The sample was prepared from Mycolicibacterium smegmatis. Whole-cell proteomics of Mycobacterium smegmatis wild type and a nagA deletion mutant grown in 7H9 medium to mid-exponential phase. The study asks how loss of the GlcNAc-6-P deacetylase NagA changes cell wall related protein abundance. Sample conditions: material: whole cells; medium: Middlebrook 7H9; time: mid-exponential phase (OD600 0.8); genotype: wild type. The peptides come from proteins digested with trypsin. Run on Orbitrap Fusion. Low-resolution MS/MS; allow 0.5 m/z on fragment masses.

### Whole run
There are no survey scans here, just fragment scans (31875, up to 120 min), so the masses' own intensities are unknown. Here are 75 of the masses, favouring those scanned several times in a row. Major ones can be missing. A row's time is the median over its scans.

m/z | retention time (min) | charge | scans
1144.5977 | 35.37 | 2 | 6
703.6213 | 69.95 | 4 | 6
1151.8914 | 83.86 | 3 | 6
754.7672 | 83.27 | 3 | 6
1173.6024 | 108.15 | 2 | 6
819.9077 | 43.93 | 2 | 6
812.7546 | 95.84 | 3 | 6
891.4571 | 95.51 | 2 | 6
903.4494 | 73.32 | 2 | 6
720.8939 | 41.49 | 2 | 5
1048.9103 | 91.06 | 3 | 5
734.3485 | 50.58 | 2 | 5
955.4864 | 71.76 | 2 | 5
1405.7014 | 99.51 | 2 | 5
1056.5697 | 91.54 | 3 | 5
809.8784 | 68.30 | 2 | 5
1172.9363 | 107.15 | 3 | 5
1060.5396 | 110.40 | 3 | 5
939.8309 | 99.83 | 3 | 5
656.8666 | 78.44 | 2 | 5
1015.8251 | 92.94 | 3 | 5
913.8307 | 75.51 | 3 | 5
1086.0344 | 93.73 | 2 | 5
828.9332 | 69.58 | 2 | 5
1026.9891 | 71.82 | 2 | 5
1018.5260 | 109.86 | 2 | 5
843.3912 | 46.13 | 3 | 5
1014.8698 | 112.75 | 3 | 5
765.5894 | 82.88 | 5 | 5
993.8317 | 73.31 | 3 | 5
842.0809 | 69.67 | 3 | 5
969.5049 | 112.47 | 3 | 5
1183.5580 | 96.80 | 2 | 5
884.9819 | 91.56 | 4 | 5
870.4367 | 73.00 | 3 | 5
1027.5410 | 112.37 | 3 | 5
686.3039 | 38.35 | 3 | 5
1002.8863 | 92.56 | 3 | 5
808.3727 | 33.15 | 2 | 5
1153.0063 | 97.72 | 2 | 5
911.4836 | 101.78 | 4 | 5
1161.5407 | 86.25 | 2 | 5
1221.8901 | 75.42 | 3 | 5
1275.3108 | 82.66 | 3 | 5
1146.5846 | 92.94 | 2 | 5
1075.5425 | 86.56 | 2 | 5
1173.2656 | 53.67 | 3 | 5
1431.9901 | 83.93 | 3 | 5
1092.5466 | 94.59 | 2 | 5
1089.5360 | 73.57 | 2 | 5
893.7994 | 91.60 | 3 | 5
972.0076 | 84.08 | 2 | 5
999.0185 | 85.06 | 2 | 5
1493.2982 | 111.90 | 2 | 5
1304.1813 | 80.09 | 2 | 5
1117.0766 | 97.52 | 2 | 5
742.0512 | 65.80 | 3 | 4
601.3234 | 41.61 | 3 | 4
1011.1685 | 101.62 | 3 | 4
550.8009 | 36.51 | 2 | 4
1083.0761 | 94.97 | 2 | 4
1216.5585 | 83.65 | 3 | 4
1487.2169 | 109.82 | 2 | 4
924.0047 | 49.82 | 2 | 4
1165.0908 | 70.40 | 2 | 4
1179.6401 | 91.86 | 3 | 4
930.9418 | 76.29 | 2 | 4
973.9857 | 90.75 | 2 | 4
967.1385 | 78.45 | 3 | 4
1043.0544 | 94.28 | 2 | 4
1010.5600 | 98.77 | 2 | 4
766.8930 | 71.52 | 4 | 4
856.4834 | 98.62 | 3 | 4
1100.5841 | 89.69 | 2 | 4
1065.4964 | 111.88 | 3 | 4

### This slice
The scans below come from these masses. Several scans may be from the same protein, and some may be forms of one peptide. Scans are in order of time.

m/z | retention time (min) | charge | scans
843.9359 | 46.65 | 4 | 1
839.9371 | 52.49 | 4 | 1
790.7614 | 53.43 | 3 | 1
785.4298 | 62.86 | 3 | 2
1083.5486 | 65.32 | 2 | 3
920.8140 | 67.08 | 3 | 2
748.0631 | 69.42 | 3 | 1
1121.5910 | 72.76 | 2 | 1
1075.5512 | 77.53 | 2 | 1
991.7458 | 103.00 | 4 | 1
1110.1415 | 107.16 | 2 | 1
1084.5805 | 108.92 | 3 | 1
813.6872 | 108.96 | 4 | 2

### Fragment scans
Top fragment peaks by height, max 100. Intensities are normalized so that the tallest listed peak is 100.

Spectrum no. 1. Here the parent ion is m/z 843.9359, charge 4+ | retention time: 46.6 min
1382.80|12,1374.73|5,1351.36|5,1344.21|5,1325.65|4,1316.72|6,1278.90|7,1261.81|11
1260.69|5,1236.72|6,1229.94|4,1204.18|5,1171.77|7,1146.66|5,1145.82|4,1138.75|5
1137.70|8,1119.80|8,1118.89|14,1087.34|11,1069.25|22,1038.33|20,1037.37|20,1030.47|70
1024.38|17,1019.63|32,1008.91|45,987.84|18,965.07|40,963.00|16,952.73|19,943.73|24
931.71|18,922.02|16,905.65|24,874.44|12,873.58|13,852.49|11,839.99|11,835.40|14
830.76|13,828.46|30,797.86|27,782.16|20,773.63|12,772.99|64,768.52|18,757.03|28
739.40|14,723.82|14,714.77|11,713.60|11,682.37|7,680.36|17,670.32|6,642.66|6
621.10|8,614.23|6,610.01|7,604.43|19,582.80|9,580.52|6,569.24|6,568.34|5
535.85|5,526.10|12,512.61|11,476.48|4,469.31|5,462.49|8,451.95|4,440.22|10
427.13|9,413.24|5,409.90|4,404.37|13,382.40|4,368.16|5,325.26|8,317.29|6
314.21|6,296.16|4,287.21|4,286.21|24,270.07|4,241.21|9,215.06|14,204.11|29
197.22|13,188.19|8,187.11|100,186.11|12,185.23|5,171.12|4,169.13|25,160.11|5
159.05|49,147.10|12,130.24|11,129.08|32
First choice: SVVPVKDQNGLVVLDHDEHM[Oxidation]RPGTTVESLGK
Reliability: secure
Also possible: none in contention
Fragment assignments: 187.11 [b_2] | 159.05 [a_2] | 129.08 [y_1-H2O] | 1019.63 [y_18 2+] | 204.11 [y_2] | 169.13 [b_2-H2O] | 286.21 [b_3] | 905.65 [y_16 2+] | 1069.25 [y_19 2+] | 680.36 [y_18 3+] | 963.00 [y_17 2+] | 922.02 [y_25 3+] | 1118.89 [y_20 2+] | 404.37 [y_4] | 147.10 [y_1] | 186.11 [y_2-H2O] | 773.63 [b_15-H2O 2+] | 1137.70 [b_11] | 1236.72 [b_12] | 317.29 [y_3] | 1138.75 [b_11 iso1] | 1260.69 [y_23 2+]

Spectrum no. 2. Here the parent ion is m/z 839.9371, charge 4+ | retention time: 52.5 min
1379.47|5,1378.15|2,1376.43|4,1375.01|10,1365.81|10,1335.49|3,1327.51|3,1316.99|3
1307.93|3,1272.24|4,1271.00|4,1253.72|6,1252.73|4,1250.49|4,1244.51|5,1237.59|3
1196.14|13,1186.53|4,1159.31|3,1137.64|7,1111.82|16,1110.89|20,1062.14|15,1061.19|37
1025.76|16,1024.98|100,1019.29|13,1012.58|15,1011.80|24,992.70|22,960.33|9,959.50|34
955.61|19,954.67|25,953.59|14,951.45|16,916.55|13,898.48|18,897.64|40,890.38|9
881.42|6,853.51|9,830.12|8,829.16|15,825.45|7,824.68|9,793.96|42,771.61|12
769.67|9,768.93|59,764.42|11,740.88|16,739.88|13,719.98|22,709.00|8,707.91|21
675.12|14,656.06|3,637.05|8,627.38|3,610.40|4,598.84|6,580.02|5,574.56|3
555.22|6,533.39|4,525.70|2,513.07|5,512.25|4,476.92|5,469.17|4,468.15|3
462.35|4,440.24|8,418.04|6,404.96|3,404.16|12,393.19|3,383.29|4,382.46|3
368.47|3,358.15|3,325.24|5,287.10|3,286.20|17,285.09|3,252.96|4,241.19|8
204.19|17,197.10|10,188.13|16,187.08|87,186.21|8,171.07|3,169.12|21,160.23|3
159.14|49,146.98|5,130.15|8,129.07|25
Relative to scan 1, the neutral mass is about 16.00 Da lighter. Recurring here: that scan's b_2, b_3, b_11, y_2 and y_4. Shifted by that mass, divided by the ion's charge: that scan's y_16 2+ to 897.64, y_18 2+ to 1011.80, y_19 2+ to 1061.19, y_20 2+ to 1110.89, y_23 2+ to 1252.73.
First choice: SVVPVKDQNGLVVLDHDEHMRPGTTVESLGK
Reliability: secure
Also possible: none in contention
Fragment assignments: 1024.98 [y_28 3+] | 187.08 [b_2] | 159.14 [a_2] | 897.64 [y_16 2+] | 1061.19 [y_19 2+] | 959.50 [y_26 3+] | 129.07 [y_1-H2O] | 1011.80 [y_18 2+] | 707.91 [y_19 3+] | 169.12 [b_2-H2O] | 1110.89 [y_20 2+] | 204.19 [y_2] | 286.20 [b_3] | 740.88 [y_20 3+] | 829.16 [y_15 2+] | 916.55 [y_25 3+] | 771.61 [y_14 2+] | 404.16 [y_4] | 853.51 [b_8] | 186.21 [y_2-H2O] | 1137.64 [b_11] | 610.40 [b_6] | 533.39 [y_5] | 1252.73 [y_23 2+] | 383.29 [b_4] | 404.96 [y_4 iso1] | 1316.99 [y_24 2+]

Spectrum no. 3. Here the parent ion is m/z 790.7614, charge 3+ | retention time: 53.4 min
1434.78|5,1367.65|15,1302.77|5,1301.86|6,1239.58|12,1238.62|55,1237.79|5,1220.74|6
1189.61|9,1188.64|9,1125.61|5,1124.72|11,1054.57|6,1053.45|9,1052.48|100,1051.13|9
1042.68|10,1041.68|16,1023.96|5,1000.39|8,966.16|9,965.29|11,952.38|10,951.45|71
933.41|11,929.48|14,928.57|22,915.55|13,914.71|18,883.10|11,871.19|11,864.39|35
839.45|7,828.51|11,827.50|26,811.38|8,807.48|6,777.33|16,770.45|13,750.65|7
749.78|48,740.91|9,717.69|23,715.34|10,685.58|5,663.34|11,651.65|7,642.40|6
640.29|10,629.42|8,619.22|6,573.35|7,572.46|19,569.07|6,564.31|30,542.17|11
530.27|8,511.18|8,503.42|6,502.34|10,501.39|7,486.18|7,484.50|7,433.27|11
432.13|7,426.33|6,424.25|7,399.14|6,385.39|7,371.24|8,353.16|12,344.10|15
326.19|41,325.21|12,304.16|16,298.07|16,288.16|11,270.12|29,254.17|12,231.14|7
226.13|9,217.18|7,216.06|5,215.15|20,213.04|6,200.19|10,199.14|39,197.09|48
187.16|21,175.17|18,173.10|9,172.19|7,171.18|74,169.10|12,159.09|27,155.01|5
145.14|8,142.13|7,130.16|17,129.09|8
First choice: VVATATSGADPVIM[Oxidation]LTGPTPATRK
Reliability: secure
Also possible: none in contention
Fragment assignments: 171.18 [a_2] | 749.78 [y_14 2+] | 199.14 [b_2] | 270.12 [b_3] | 827.50 [y_8] | 928.57 [y_9] | 572.46 [y_5] | 914.71 [y_18 2+] | 130.16 [y_1-NH3] | 1041.68 [y_10] | 929.48 [y_9 iso1] | 770.45 [y_7] | 353.16 [b_4-H2O] | 828.51 [y_8 iso1] | 965.29 [y_19 2+] | 871.19 [y_17 2+] | 1042.68 [y_10 iso1] | 1188.64 [y_11] | 1051.13 [y_21 2+] | 1189.61 [y_11 iso1] | 129.09 [y_1-H2O] | 371.24 [b_4] | 424.25 [b_5-H2O] | 651.65 [y_12 2+] | 573.35 [y_5 iso1] | 642.40 [y_12-H2O 2+] | 1301.86 [y_12] | 1302.77 [y_12 iso1]

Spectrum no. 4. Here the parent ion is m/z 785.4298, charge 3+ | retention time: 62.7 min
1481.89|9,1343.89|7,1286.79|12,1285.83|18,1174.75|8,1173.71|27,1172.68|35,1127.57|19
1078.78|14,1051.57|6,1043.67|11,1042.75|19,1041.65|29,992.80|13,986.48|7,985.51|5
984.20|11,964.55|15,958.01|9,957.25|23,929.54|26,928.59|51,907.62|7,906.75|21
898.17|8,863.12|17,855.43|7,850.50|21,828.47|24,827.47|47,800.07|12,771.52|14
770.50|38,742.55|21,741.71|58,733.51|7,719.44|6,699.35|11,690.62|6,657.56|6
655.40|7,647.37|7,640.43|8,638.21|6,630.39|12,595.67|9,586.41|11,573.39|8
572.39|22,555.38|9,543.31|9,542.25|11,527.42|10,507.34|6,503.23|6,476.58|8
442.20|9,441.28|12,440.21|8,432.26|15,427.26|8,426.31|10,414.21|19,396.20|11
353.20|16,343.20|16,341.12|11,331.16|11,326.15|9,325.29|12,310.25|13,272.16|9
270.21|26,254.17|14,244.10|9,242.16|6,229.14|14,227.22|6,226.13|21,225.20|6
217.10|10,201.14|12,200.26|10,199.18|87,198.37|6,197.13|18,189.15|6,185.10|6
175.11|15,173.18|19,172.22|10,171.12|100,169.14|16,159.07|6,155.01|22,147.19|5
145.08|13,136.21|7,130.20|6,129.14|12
Compared with scan 3, this peptide measures about 15.99 Da lighter. The peaks in common include that scan's b_2, b_3, y_5, y_7, y_8, y_9 and y_10. Moved by the same mass, divided by the ion's charge: that scan's y_11 to 1172.68, y_12 to 1285.83, y_14 2+ to 741.71, y_17 2+ to 863.12, y_18 2+ to 906.75.
First choice: VVATATSGADPVIMLTGPTPATRK
Reliability: secure
Also possible: none in contention
Fragment assignments: 171.12 [a_2] | 199.18 [b_2] | 741.71 [y_14 2+] | 928.59 [y_9] | 827.47 [y_8] | 770.50 [y_7] | 1172.68 [y_11] | 1041.65 [y_10] | 1173.71 [y_11 iso1] | 270.21 [b_3] | 929.54 [y_9 iso1] | 828.47 [y_8 iso1] | 957.25 [y_19 2+] | 572.39 [y_5] | 906.75 [y_18 2+] | 1042.75 [y_10 iso1] | 1285.83 [y_12] | 863.12 [y_17 2+] | 353.20 [b_4-H2O] | 1078.78 [y_22 2+] | 771.52 [y_7 iso1] | 992.80 [y_20 2+] | 630.39 [b_7] | 129.14 [y_1-H2O] | 1286.79 [y_12 iso1] | 1481.89 [y_14] | 555.38 [y_5-NH3] | 573.39 [y_5 iso1] | 655.40 [y_6-H2O] | 855.43 [b_10-H2O] | 657.56 [b_14 2+] | 1051.57 [b_12-H2O] | 719.44 [y_22 3+] | 242.16 [a_3] | 147.19 [y_1]

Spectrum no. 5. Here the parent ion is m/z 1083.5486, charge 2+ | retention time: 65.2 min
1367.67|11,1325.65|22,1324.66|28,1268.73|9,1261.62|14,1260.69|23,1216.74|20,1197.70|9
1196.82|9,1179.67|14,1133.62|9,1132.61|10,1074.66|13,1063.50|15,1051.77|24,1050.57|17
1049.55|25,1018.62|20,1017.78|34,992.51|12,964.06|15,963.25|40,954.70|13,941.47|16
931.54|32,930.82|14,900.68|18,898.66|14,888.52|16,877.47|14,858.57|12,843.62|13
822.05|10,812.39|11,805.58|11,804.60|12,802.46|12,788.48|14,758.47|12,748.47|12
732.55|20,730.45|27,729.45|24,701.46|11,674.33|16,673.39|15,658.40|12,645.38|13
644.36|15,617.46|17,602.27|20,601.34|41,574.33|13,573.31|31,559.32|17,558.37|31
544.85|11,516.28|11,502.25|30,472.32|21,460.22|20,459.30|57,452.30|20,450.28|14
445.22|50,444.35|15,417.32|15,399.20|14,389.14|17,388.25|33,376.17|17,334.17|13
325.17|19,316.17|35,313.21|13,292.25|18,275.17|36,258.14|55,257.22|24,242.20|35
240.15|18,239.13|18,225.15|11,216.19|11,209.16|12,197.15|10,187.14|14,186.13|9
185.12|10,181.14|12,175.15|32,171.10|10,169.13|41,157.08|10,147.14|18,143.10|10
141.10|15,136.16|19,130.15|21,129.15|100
First choice: LKPAFEGVGAM[Oxidation]GGFDDVALQK
Reliability: secure
Also possible: none in contention
Fragment assignments: 129.15 [y_1-H2O] | 459.30 [y_4] | 258.14 [y_2-NH3] | 963.25 [y_19 2+] | 275.17 [y_2] | 242.20 [b_2] | 388.25 [y_3] | 558.37 [y_5] | 1324.66 [y_13] | 1049.55 [y_10] | 1325.65 [y_13 iso1] | 460.22 [y_4 iso1] | 147.14 [y_1] | 1050.57 [y_10 iso1] | 673.39 [y_6] | 788.48 [y_7] | 1074.66 [precursor-H2O 2+] | 658.40 [a_6] | 992.51 [y_9] | 225.15 [b_2-NH3]

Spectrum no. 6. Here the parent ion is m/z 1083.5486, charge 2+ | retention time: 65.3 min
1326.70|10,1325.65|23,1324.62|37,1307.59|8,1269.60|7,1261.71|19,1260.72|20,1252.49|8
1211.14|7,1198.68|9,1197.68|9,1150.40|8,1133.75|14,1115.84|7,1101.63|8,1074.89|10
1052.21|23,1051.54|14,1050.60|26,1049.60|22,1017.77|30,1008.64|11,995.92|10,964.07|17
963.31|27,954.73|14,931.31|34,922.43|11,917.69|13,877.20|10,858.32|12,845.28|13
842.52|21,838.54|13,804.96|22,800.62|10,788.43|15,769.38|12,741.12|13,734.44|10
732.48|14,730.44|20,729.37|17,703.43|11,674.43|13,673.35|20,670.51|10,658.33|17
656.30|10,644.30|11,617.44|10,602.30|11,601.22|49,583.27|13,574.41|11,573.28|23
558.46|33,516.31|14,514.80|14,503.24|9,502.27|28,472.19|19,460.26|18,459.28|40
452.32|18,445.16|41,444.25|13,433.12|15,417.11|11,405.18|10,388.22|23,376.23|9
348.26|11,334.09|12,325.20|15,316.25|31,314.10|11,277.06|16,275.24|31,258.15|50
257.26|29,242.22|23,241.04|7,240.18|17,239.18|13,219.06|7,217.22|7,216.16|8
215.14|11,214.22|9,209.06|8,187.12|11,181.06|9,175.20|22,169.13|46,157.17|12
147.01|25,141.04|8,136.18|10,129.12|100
Same precursor as scan 5 and at about the same time. Shared peaks include scan 5's y_2, y_3, y_4, y_5, y_6, y_7, y_10 and y_13.
First choice: LKPAFEGVGAM[Oxidation]GGFDDVALQK
Reliability: secure
Also possible: none in contention
Fragment assignments: 129.12 [y_1-H2O] | 258.15 [y_2-NH3] | 459.28 [y_4] | 1324.62 [y_13] | 558.46 [y_5] | 275.24 [y_2] | 257.26 [y_2-H2O] | 147.01 [y_1] | 242.22 [b_2] | 388.22 [y_3] | 1325.65 [y_13 iso1] | 1049.60 [y_10] | 842.52 [b_8] | 673.35 [y_6] | 658.33 [a_6] | 788.43 [y_7] | 741.12 [y_15 2+] | 1074.89 [precursor-H2O 2+] | 214.22 [a_2] | 1307.59 [y_13-NH3]

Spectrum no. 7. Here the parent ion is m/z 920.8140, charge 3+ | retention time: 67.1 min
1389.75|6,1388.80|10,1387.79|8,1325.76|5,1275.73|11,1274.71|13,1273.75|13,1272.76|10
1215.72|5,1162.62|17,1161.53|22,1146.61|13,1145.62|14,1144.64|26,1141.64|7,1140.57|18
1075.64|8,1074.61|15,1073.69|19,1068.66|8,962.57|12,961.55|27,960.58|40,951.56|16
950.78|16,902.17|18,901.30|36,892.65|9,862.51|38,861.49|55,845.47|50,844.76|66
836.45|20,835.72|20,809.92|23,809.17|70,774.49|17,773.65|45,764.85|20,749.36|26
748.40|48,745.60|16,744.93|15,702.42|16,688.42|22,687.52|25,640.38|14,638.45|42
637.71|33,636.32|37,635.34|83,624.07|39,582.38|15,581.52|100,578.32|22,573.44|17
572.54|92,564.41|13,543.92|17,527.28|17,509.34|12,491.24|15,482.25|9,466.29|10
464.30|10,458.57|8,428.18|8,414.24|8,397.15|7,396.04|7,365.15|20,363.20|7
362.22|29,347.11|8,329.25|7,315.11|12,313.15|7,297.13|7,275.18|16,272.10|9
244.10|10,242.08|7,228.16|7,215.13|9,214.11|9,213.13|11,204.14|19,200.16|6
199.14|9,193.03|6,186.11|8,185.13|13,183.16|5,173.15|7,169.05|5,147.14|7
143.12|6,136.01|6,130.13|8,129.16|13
First choice: INHVHTGGNSSGIVDGAALVLIGSESAGK
Reliability: secure
Also possible: none in contention
Fragment assignments: 581.52 [b_12 2+] | 635.34 [y_7] | 809.17 [b_17 2+] | 844.76 [b_18 2+] | 861.49 [y_9] | 845.47 [y_27 3+] | 748.40 [y_8] | 773.65 [b_16 2+] | 960.58 [y_10] | 862.51 [y_9 iso1] | 636.32 [y_7 iso1] | 901.30 [b_19 2+] | 637.71 [b_13 2+] | 362.22 [y_4] | 961.55 [y_10 iso1] | 1144.64 [y_12] | 749.36 [y_8 iso1] | 687.52 [b_14 2+] | 1161.53 [b_12] | 578.32 [y_6] | 365.15 [b_3] | 204.14 [y_2] | 1073.69 [y_11] | 1162.62 [b_12 iso1] | 702.42 [b_6] | 275.18 [y_3] | 950.78 [b_20 2+] | 1074.61 [y_11 iso1] | 744.93 [b_15 2+] | 491.24 [y_5] | 1145.62 [y_12 iso1] | 1274.71 [b_13] | 129.16 [y_1-H2O] | 509.34 [b_10 2+] | 1275.73 [b_13 iso1] | 1272.76 [y_14] | 464.30 [b_4] | 347.11 [b_3-H2O] | 1387.79 [y_15] | 228.16 [b_2] | 363.20 [y_4 iso1] | 147.14 [y_1] | 1215.72 [y_13] | 183.16 [b_3 2+]

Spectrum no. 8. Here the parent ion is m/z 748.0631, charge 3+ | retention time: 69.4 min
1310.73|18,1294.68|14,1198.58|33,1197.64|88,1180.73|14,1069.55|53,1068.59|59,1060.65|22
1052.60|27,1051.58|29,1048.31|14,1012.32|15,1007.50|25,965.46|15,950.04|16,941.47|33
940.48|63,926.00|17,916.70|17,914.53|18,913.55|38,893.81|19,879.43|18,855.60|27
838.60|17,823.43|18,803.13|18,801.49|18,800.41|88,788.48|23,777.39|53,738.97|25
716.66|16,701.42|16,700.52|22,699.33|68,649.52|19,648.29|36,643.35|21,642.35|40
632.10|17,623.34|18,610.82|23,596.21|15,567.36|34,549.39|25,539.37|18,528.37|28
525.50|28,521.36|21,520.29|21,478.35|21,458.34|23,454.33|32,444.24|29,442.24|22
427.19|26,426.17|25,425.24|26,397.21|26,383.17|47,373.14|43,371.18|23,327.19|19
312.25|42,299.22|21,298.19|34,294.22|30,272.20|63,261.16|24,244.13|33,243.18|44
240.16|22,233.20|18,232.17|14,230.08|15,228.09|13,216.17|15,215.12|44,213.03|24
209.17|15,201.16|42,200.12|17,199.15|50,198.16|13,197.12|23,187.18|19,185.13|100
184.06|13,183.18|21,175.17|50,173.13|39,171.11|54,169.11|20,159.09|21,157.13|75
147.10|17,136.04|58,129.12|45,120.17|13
Compared with scan 3, this peptide measures about 128.09 Da lighter. Shared peaks include that scan's b_2 and b_4. Moved by the same mass: that scan's y_5 to 444.24 (y_4 here), y_7 to 642.35 (y_6 here), y_8 to 699.33 (y_7 here), y_9 to 800.41 (y_8 here), y_10 to 913.55 (y_9 here).
First choice: VVATATSGADPVIM[Oxidation]LTGPTPATR
Reliability: secure
Also possible: none in contention
Fragment assignments: 800.41 [y_8] | 157.13 [y_1-H2O] | 699.33 [y_7] | 171.11 [a_2] | 175.17 [y_1] | 199.15 [b_2] | 642.35 [y_6] | 913.55 [y_9] | 1051.58 [b_12-H2O] | 444.24 [y_4] | 427.19 [y_4-NH3] | 371.18 [b_4] | 1060.65 [y_10] | 700.52 [y_7 iso1] | 442.24 [b_5] | 643.35 [y_6 iso1] | 914.53 [y_9 iso1] | 801.49 [y_8 iso1]

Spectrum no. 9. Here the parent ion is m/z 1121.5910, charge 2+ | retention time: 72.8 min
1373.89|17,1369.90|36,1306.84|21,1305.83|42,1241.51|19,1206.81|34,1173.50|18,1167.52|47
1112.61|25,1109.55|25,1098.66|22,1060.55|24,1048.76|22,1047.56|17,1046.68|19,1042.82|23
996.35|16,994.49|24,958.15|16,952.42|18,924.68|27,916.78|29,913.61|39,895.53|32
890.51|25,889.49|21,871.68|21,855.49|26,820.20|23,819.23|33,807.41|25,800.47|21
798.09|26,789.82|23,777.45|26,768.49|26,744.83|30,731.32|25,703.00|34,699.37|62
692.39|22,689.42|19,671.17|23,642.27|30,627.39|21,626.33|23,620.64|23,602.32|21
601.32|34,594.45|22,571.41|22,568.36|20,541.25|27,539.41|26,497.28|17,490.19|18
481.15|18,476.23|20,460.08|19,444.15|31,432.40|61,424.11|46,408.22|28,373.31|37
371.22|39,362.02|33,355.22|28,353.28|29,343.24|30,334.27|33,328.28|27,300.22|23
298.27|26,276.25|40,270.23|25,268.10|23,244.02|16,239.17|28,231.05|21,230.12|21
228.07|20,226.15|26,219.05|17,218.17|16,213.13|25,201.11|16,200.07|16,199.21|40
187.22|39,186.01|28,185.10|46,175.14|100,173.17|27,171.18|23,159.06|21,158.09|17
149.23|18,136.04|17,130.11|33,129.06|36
Same neutral mass as scan 8, at another charge, but 3 min later. Recurring here: that scan's b_4, y_1, y_4, y_6, y_7, y_8, y_9 and y_10.
First choice: VVATATSGADPVIM[Oxidation]LTGPTPATR
Reliability: secure
Also possible: none in contention
Fragment assignments: 175.14 [y_1] | 699.37 [y_7] | 276.25 [y_2] | 199.21 [b_2] | 371.22 [b_4] | 913.61 [y_9] | 1369.90 [y_13] | 444.15 [y_4] | 642.27 [y_6] | 343.24 [a_4] | 353.28 [b_4-H2O] | 855.49 [b_10-H2O] | 270.23 [b_3] | 1112.61 [precursor-H2O 2+] | 1060.55 [y_10] | 171.18 [a_2] | 800.47 [y_8] | 952.42 [b_11-H2O] | 1173.50 [y_11] | 158.09 [y_1-NH3]

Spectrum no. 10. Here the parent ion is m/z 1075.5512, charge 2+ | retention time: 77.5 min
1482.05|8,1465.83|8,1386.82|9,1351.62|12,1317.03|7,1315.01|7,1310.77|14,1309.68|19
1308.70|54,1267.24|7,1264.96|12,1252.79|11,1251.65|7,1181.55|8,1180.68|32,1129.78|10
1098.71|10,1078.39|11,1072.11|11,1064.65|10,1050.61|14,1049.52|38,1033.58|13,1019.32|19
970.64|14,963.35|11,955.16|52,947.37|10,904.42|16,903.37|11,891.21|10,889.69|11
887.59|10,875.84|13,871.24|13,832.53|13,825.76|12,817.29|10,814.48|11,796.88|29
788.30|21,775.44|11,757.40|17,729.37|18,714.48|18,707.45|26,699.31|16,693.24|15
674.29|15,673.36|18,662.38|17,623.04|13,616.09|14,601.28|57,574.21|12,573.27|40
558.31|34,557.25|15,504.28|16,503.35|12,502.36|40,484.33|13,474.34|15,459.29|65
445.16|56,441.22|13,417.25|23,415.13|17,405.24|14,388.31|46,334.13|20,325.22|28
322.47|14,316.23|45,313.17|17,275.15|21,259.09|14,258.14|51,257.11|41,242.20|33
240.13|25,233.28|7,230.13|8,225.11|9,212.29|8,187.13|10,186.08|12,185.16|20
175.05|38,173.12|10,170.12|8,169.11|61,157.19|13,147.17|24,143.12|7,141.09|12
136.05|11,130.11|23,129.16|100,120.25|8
Relative to scan 5, the neutral mass is about 15.99 Da lighter. Recurring here: that scan's b_2, y_1, y_2, y_3, y_4, y_5, y_6 and y_10. Shifted by that mass, divided by the ion's charge: scan 5's y_13 to 1308.70, y_19 2+ to 955.16.
First choice: LKPAFEGVGAMGGFDDVALQK
Reliability: secure
Also possible: none in contention
Fragment assignments: 129.16 [y_1-H2O] | 459.29 [y_4] | 1308.70 [y_13] | 955.16 [y_19 2+] | 258.14 [y_2-NH3] | 388.31 [y_3] | 257.11 [y_2-H2O] | 1049.52 [y_10] | 558.31 [y_5] | 242.20 [b_2] | 1180.68 [y_11] | 147.17 [y_1] | 275.15 [y_2] | 1019.32 [y_20 2+] | 1309.68 [y_13 iso1] | 673.36 [y_6] | 557.25 [b_5] | 970.64 [b_10] | 1050.61 [y_10 iso1] | 441.22 [y_4-H2O] | 871.24 [y_17 2+] | 814.48 [a_8] | 225.11 [b_2-NH3] | 120.25 [imm(F)] | 1181.55 [y_11 iso1] | 1251.65 [y_12]

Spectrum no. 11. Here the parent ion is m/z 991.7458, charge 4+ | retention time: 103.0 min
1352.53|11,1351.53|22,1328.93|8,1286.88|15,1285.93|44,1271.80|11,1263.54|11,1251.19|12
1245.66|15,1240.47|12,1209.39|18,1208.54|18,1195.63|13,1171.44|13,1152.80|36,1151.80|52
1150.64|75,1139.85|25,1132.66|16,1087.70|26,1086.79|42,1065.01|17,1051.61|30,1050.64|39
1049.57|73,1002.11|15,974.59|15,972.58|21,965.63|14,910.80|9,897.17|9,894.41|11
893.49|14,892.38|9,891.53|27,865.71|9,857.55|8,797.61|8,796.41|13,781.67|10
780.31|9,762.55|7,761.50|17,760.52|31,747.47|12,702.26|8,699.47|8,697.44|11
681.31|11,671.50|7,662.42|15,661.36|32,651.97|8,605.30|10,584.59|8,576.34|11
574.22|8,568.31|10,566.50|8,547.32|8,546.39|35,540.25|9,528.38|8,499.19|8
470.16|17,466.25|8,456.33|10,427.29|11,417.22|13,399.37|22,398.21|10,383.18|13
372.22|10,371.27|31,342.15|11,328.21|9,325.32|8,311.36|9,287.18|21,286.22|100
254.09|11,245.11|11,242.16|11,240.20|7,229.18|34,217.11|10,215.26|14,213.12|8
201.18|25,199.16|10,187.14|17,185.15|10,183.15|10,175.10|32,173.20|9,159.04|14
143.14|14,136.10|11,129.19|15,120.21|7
First choice: DLGIPDEKLNVNGGAIAMGHPLGATGAMITGTMVDELER
Reliability: secure
Also possible: none in contention
Fragment assignments: 286.22 [b_3] | 1150.64 [y_10] | 1049.57 [y_9] | 1151.80 [y_10 iso1] | 1285.93 [b_27 2+] | 546.39 [y_4] | 229.18 [b_2] | 661.36 [y_5] | 175.10 [y_1] | 760.52 [y_6] | 891.53 [y_7] | 201.18 [a_2] | 1351.53 [b_28 2+] | 399.37 [b_4 or y_3-H2O] | 761.50 [y_6 iso1] | 1132.66 [y_10-H2O] | 1002.11 [b_20 2+] | 662.42 [y_5 iso1] | 1245.66 [y_11-H2O] | 974.59 [y_8-H2O] | 1171.44 [b_24 2+] | 417.22 [y_3] | 747.47 [b_15 2+] | 1271.80 [y_25 2+] | 892.38 [y_7 iso1] | 1328.93 [y_27 2+] | 547.32 [y_4 iso1] | 528.38 [y_4-H2O]

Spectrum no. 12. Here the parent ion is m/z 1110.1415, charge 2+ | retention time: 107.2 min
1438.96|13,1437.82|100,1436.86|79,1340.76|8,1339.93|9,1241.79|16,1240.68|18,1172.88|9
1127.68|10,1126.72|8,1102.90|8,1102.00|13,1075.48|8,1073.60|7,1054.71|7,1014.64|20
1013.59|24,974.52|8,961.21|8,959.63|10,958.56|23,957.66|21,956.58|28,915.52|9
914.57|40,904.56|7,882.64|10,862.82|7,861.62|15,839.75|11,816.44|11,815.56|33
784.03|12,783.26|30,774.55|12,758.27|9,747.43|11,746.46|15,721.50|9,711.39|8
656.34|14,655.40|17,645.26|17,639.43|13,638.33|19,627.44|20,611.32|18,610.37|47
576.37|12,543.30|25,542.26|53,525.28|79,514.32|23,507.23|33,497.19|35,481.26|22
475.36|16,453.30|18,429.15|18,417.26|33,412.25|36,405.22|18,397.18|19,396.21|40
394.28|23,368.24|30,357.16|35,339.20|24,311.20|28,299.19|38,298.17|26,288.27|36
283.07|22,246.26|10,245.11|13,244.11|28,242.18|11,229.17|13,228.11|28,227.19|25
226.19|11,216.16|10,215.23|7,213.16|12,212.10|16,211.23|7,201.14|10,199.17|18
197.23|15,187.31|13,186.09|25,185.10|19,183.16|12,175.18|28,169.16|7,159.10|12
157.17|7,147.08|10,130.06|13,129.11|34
First choice: GGALNEIKPVNLVVGLIDELR
Reliability: secure
Also possible: none in contention
Fragment assignments: 1436.86 [y_13] | 525.28 [b_6-NH3] | 542.26 [b_6] | 396.21 [b_5-NH3] | 914.57 [y_8] | 299.19 [b_4] | 288.27 [y_2] | 417.26 [y_3] | 815.56 [y_7] | 783.26 [y_14 2+ or b_8] | 175.18 [y_1] | 543.30 [b_6 iso1] | 186.09 [b_3] | 1013.59 [y_9] | 514.32 [a_6 or y_4-H2O] | 627.44 [a_7 or y_5-H2O] | 638.33 [b_7-NH3] | 1240.68 [y_11] | 655.40 [b_7] | 645.26 [y_5] | 1241.79 [y_11 iso1] | 816.44 [y_7 iso1] | 839.75 [y_15 2+] | 915.52 [y_8 iso1] | 1339.93 [y_12] | 1340.76 [y_12 iso1] | 961.21 [y_17 2+] | 1126.72 [y_10] | 157.17 [y_1-H2O] | 169.16 [b_3-NH3]

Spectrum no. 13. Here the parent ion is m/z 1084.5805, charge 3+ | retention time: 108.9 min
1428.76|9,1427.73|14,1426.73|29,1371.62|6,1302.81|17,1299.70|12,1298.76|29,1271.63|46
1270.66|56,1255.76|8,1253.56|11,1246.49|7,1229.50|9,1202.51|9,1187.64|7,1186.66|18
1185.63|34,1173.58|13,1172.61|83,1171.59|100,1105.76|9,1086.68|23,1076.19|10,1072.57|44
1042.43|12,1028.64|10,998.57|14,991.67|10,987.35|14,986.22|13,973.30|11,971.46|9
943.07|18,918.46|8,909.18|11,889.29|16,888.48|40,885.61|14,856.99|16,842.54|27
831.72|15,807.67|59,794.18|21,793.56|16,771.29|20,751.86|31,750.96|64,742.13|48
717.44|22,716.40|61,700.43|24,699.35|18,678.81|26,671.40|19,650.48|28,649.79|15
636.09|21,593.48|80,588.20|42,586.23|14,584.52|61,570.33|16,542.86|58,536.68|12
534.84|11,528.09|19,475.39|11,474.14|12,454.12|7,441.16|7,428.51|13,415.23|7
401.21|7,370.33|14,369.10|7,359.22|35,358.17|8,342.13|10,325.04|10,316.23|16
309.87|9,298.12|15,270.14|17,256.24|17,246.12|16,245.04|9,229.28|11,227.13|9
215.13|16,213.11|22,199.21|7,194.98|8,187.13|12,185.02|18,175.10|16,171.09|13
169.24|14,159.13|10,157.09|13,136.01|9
First choice: VRFPNLDETLISDLVLGVVSPVGDQGGDIAR
Reliability: secure
Also possible: none in contention
Fragment assignments: 1171.59 [y_12] | 1172.61 [y_12 iso1] | 593.48 [b_10 2+] | 750.96 [b_13 2+] | 716.40 [y_7] | 807.67 [b_14 2+] | 542.86 [y_11 2+] | 1270.66 [y_13] | 1271.63 [y_13 iso1] | 1072.57 [b_9] | 588.20 [y_6] | 888.48 [y_9] | 359.22 [y_3] | 1185.63 [b_10] | 1298.76 [b_11] | 1426.73 [y_15] | 842.54 [b_7] | 717.44 [y_7 iso1] | 699.35 [y_7-NH3] | 1186.66 [b_10 iso1] | 256.24 [b_2] | 570.33 [y_6-H2O] | 246.12 [y_2] | 889.29 [y_9 iso1] | 856.99 [b_15 2+] | 175.10 [y_1] | 1427.73 [y_15 iso1] | 157.09 [y_1-H2O] | 1299.70 [b_11 iso1] | 991.67 [b_18 2+] | 971.46 [b_8]

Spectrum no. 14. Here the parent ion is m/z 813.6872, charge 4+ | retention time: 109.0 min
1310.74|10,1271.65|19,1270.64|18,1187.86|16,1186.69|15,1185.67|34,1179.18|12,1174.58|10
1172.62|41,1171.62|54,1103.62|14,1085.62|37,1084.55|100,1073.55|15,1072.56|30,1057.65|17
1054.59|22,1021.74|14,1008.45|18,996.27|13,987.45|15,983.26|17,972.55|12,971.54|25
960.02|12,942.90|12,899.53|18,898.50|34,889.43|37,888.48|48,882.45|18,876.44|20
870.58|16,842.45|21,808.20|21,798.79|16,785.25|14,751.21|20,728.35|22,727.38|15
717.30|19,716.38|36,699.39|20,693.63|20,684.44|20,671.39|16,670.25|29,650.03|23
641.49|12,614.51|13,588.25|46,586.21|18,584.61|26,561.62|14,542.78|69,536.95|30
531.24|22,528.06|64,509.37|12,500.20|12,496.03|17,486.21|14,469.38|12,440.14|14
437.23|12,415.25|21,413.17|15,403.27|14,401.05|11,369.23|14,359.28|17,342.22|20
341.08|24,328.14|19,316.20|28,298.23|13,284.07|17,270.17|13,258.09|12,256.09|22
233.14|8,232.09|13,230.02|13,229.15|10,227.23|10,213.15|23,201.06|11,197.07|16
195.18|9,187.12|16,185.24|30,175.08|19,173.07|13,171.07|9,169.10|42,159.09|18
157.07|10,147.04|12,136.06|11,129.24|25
Same neutral mass as scan 13, at another charge and at about the same time. Shared peaks include scan 13's y_1, y_3, y_6, y_7, y_9, y_11 2+, y_12 and y_13.
First choice: VRFPNLDETLISDLVLGVVSPVGDQGGDIAR
Reliability: secure
Also possible: none in contention
Fragment assignments: 1084.55 [y_11] | 542.78 [y_11 2+] | 1171.62 [y_12] | 888.48 [y_9] | 588.25 [y_6] | 1172.62 [y_12 iso1] | 1085.62 [y_11 iso1] | 716.38 [y_7] | 1185.67 [b_10] | 1072.56 [b_9] | 536.95 [b_9 2+] | 971.54 [b_8] | 650.03 [b_11 2+] | 1054.59 [b_9-H2O] | 531.24 [y_5] | 842.45 [b_7] | 876.44 [y_18 2+] | 693.63 [b_12 2+] | 175.08 [y_1] | 717.30 [y_7 iso1] | 1270.64 [y_13] | 359.28 [y_3] | 987.45 [y_10] | 1073.55 [b_9 iso1] | 727.38 [b_6] | 1186.69 [b_10 iso1] | 403.27 [b_3] | 972.55 [b_8 iso1] | 229.15 [y_2-NH3]

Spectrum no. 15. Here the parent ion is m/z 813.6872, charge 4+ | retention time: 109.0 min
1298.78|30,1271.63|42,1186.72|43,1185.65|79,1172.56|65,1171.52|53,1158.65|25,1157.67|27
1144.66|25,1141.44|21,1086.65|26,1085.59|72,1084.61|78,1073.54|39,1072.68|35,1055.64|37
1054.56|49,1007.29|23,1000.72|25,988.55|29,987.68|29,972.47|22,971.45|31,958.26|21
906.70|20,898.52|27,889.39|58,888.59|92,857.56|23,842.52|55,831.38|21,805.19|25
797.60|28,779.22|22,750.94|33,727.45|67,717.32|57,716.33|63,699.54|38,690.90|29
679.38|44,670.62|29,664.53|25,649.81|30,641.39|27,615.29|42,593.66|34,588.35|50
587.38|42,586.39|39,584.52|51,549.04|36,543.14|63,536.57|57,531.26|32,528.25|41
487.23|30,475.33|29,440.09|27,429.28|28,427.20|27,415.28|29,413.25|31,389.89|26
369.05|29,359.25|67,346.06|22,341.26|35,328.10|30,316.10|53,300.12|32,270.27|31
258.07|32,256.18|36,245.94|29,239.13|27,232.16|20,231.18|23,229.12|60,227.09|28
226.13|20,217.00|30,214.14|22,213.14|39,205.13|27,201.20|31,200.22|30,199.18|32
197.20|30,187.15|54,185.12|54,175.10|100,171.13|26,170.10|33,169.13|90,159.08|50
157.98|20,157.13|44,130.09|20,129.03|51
Same precursor as scan 14 and at about the same time. Shared peaks include scan 14's b_8, b_10, y_1, y_3, y_5, y_6, y_7 and y_12.
First choice: VRFPNLDETLISDLVLGVVSPVGDQGGDIAR
Reliability: secure
Also possible: none in contention
Fragment assignments: 175.10 [y_1] | 1185.65 [b_10] | 1084.61 [y_11 or b_20 2+] | 359.25 [y_3] | 727.45 [b_6] | 716.33 [y_7] | 842.52 [b_7] | 1171.52 [y_12] | 588.35 [y_6] | 1054.56 [b_9-H2O] | 157.13 [y_1-H2O] | 1186.72 [b_10 iso1] | 1055.64 [b_9-H2O iso1] | 256.18 [b_2] | 341.26 [y_3-H2O] | 750.94 [b_13 2+] | 531.26 [y_5] | 971.45 [b_8] | 1298.78 [b_11] | 239.13 [b_2-NH3] | 1157.67 [a_10] | 972.47 [b_8 iso1] | 831.38 [y_8] | 1141.44 [y_23 2+]

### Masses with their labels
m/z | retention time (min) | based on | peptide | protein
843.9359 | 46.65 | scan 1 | SVVPVKDQNGLVVLDHDEHM[Oxidation]RPGTTVESLGK | Acetyl-CoA acetyltransferase (A0R466)
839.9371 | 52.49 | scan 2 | SVVPVKDQNGLVVLDHDEHMRPGTTVESLGK | Acetyl-CoA acetyltransferase (A0R466)
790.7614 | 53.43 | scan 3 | VVATATSGADPVIM[Oxidation]LTGPTPATRK | Acetyl-CoA acetyltransferase (A0R466)
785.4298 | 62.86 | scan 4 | VVATATSGADPVIMLTGPTPATRK | Acetyl-CoA acetyltransferase (A0R466)
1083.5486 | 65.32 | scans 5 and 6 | LKPAFEGVGAM[Oxidation]GGFDDVALQK | Acetyl-CoA acetyltransferase (A0R466)
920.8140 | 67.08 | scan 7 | INHVHTGGNSSGIVDGAALVLIGSESAGK | Acetyl-CoA acetyltransferase (A0R466)
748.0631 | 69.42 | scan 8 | VVATATSGADPVIM[Oxidation]LTGPTPATR | Acetyl-CoA acetyltransferase (A0R466)
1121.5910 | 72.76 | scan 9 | VVATATSGADPVIM[Oxidation]LTGPTPATR | Acetyl-CoA acetyltransferase (A0R466)
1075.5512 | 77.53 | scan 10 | LKPAFEGVGAMGGFDDVALQK | Acetyl-CoA acetyltransferase (A0R466)
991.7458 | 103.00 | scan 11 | DLGIPDEKLNVNGGAIAMGHPLGATGAMITGTMVDELER | Acetyl-CoA acetyltransferase (A0R466)
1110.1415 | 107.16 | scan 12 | GGALNEIKPVNLVVGLIDELR | Acetyl-CoA acetyltransferase (A0R466)
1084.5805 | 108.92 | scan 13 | VRFPNLDETLISDLVLGVVSPVGDQGGDIAR | Acetyl-CoA acetyltransferase (A0R466)
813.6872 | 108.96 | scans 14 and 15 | VRFPNLDETLISDLVLGVVSPVGDQGGDIAR | Acetyl-CoA acetyltransferase (A0R466)

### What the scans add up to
- Scans 1, 2, 3, 4, 5, 6, 7, 8, 9, 10, 11, 12, 13, 14 and 15: 8 peptides of Acetyl-CoA acetyltransferase (MSMEG_5721, A0R466). These scans cover residues 20-71, 190-241, 248-276, 286-309 and 340-378 of its 403 residues.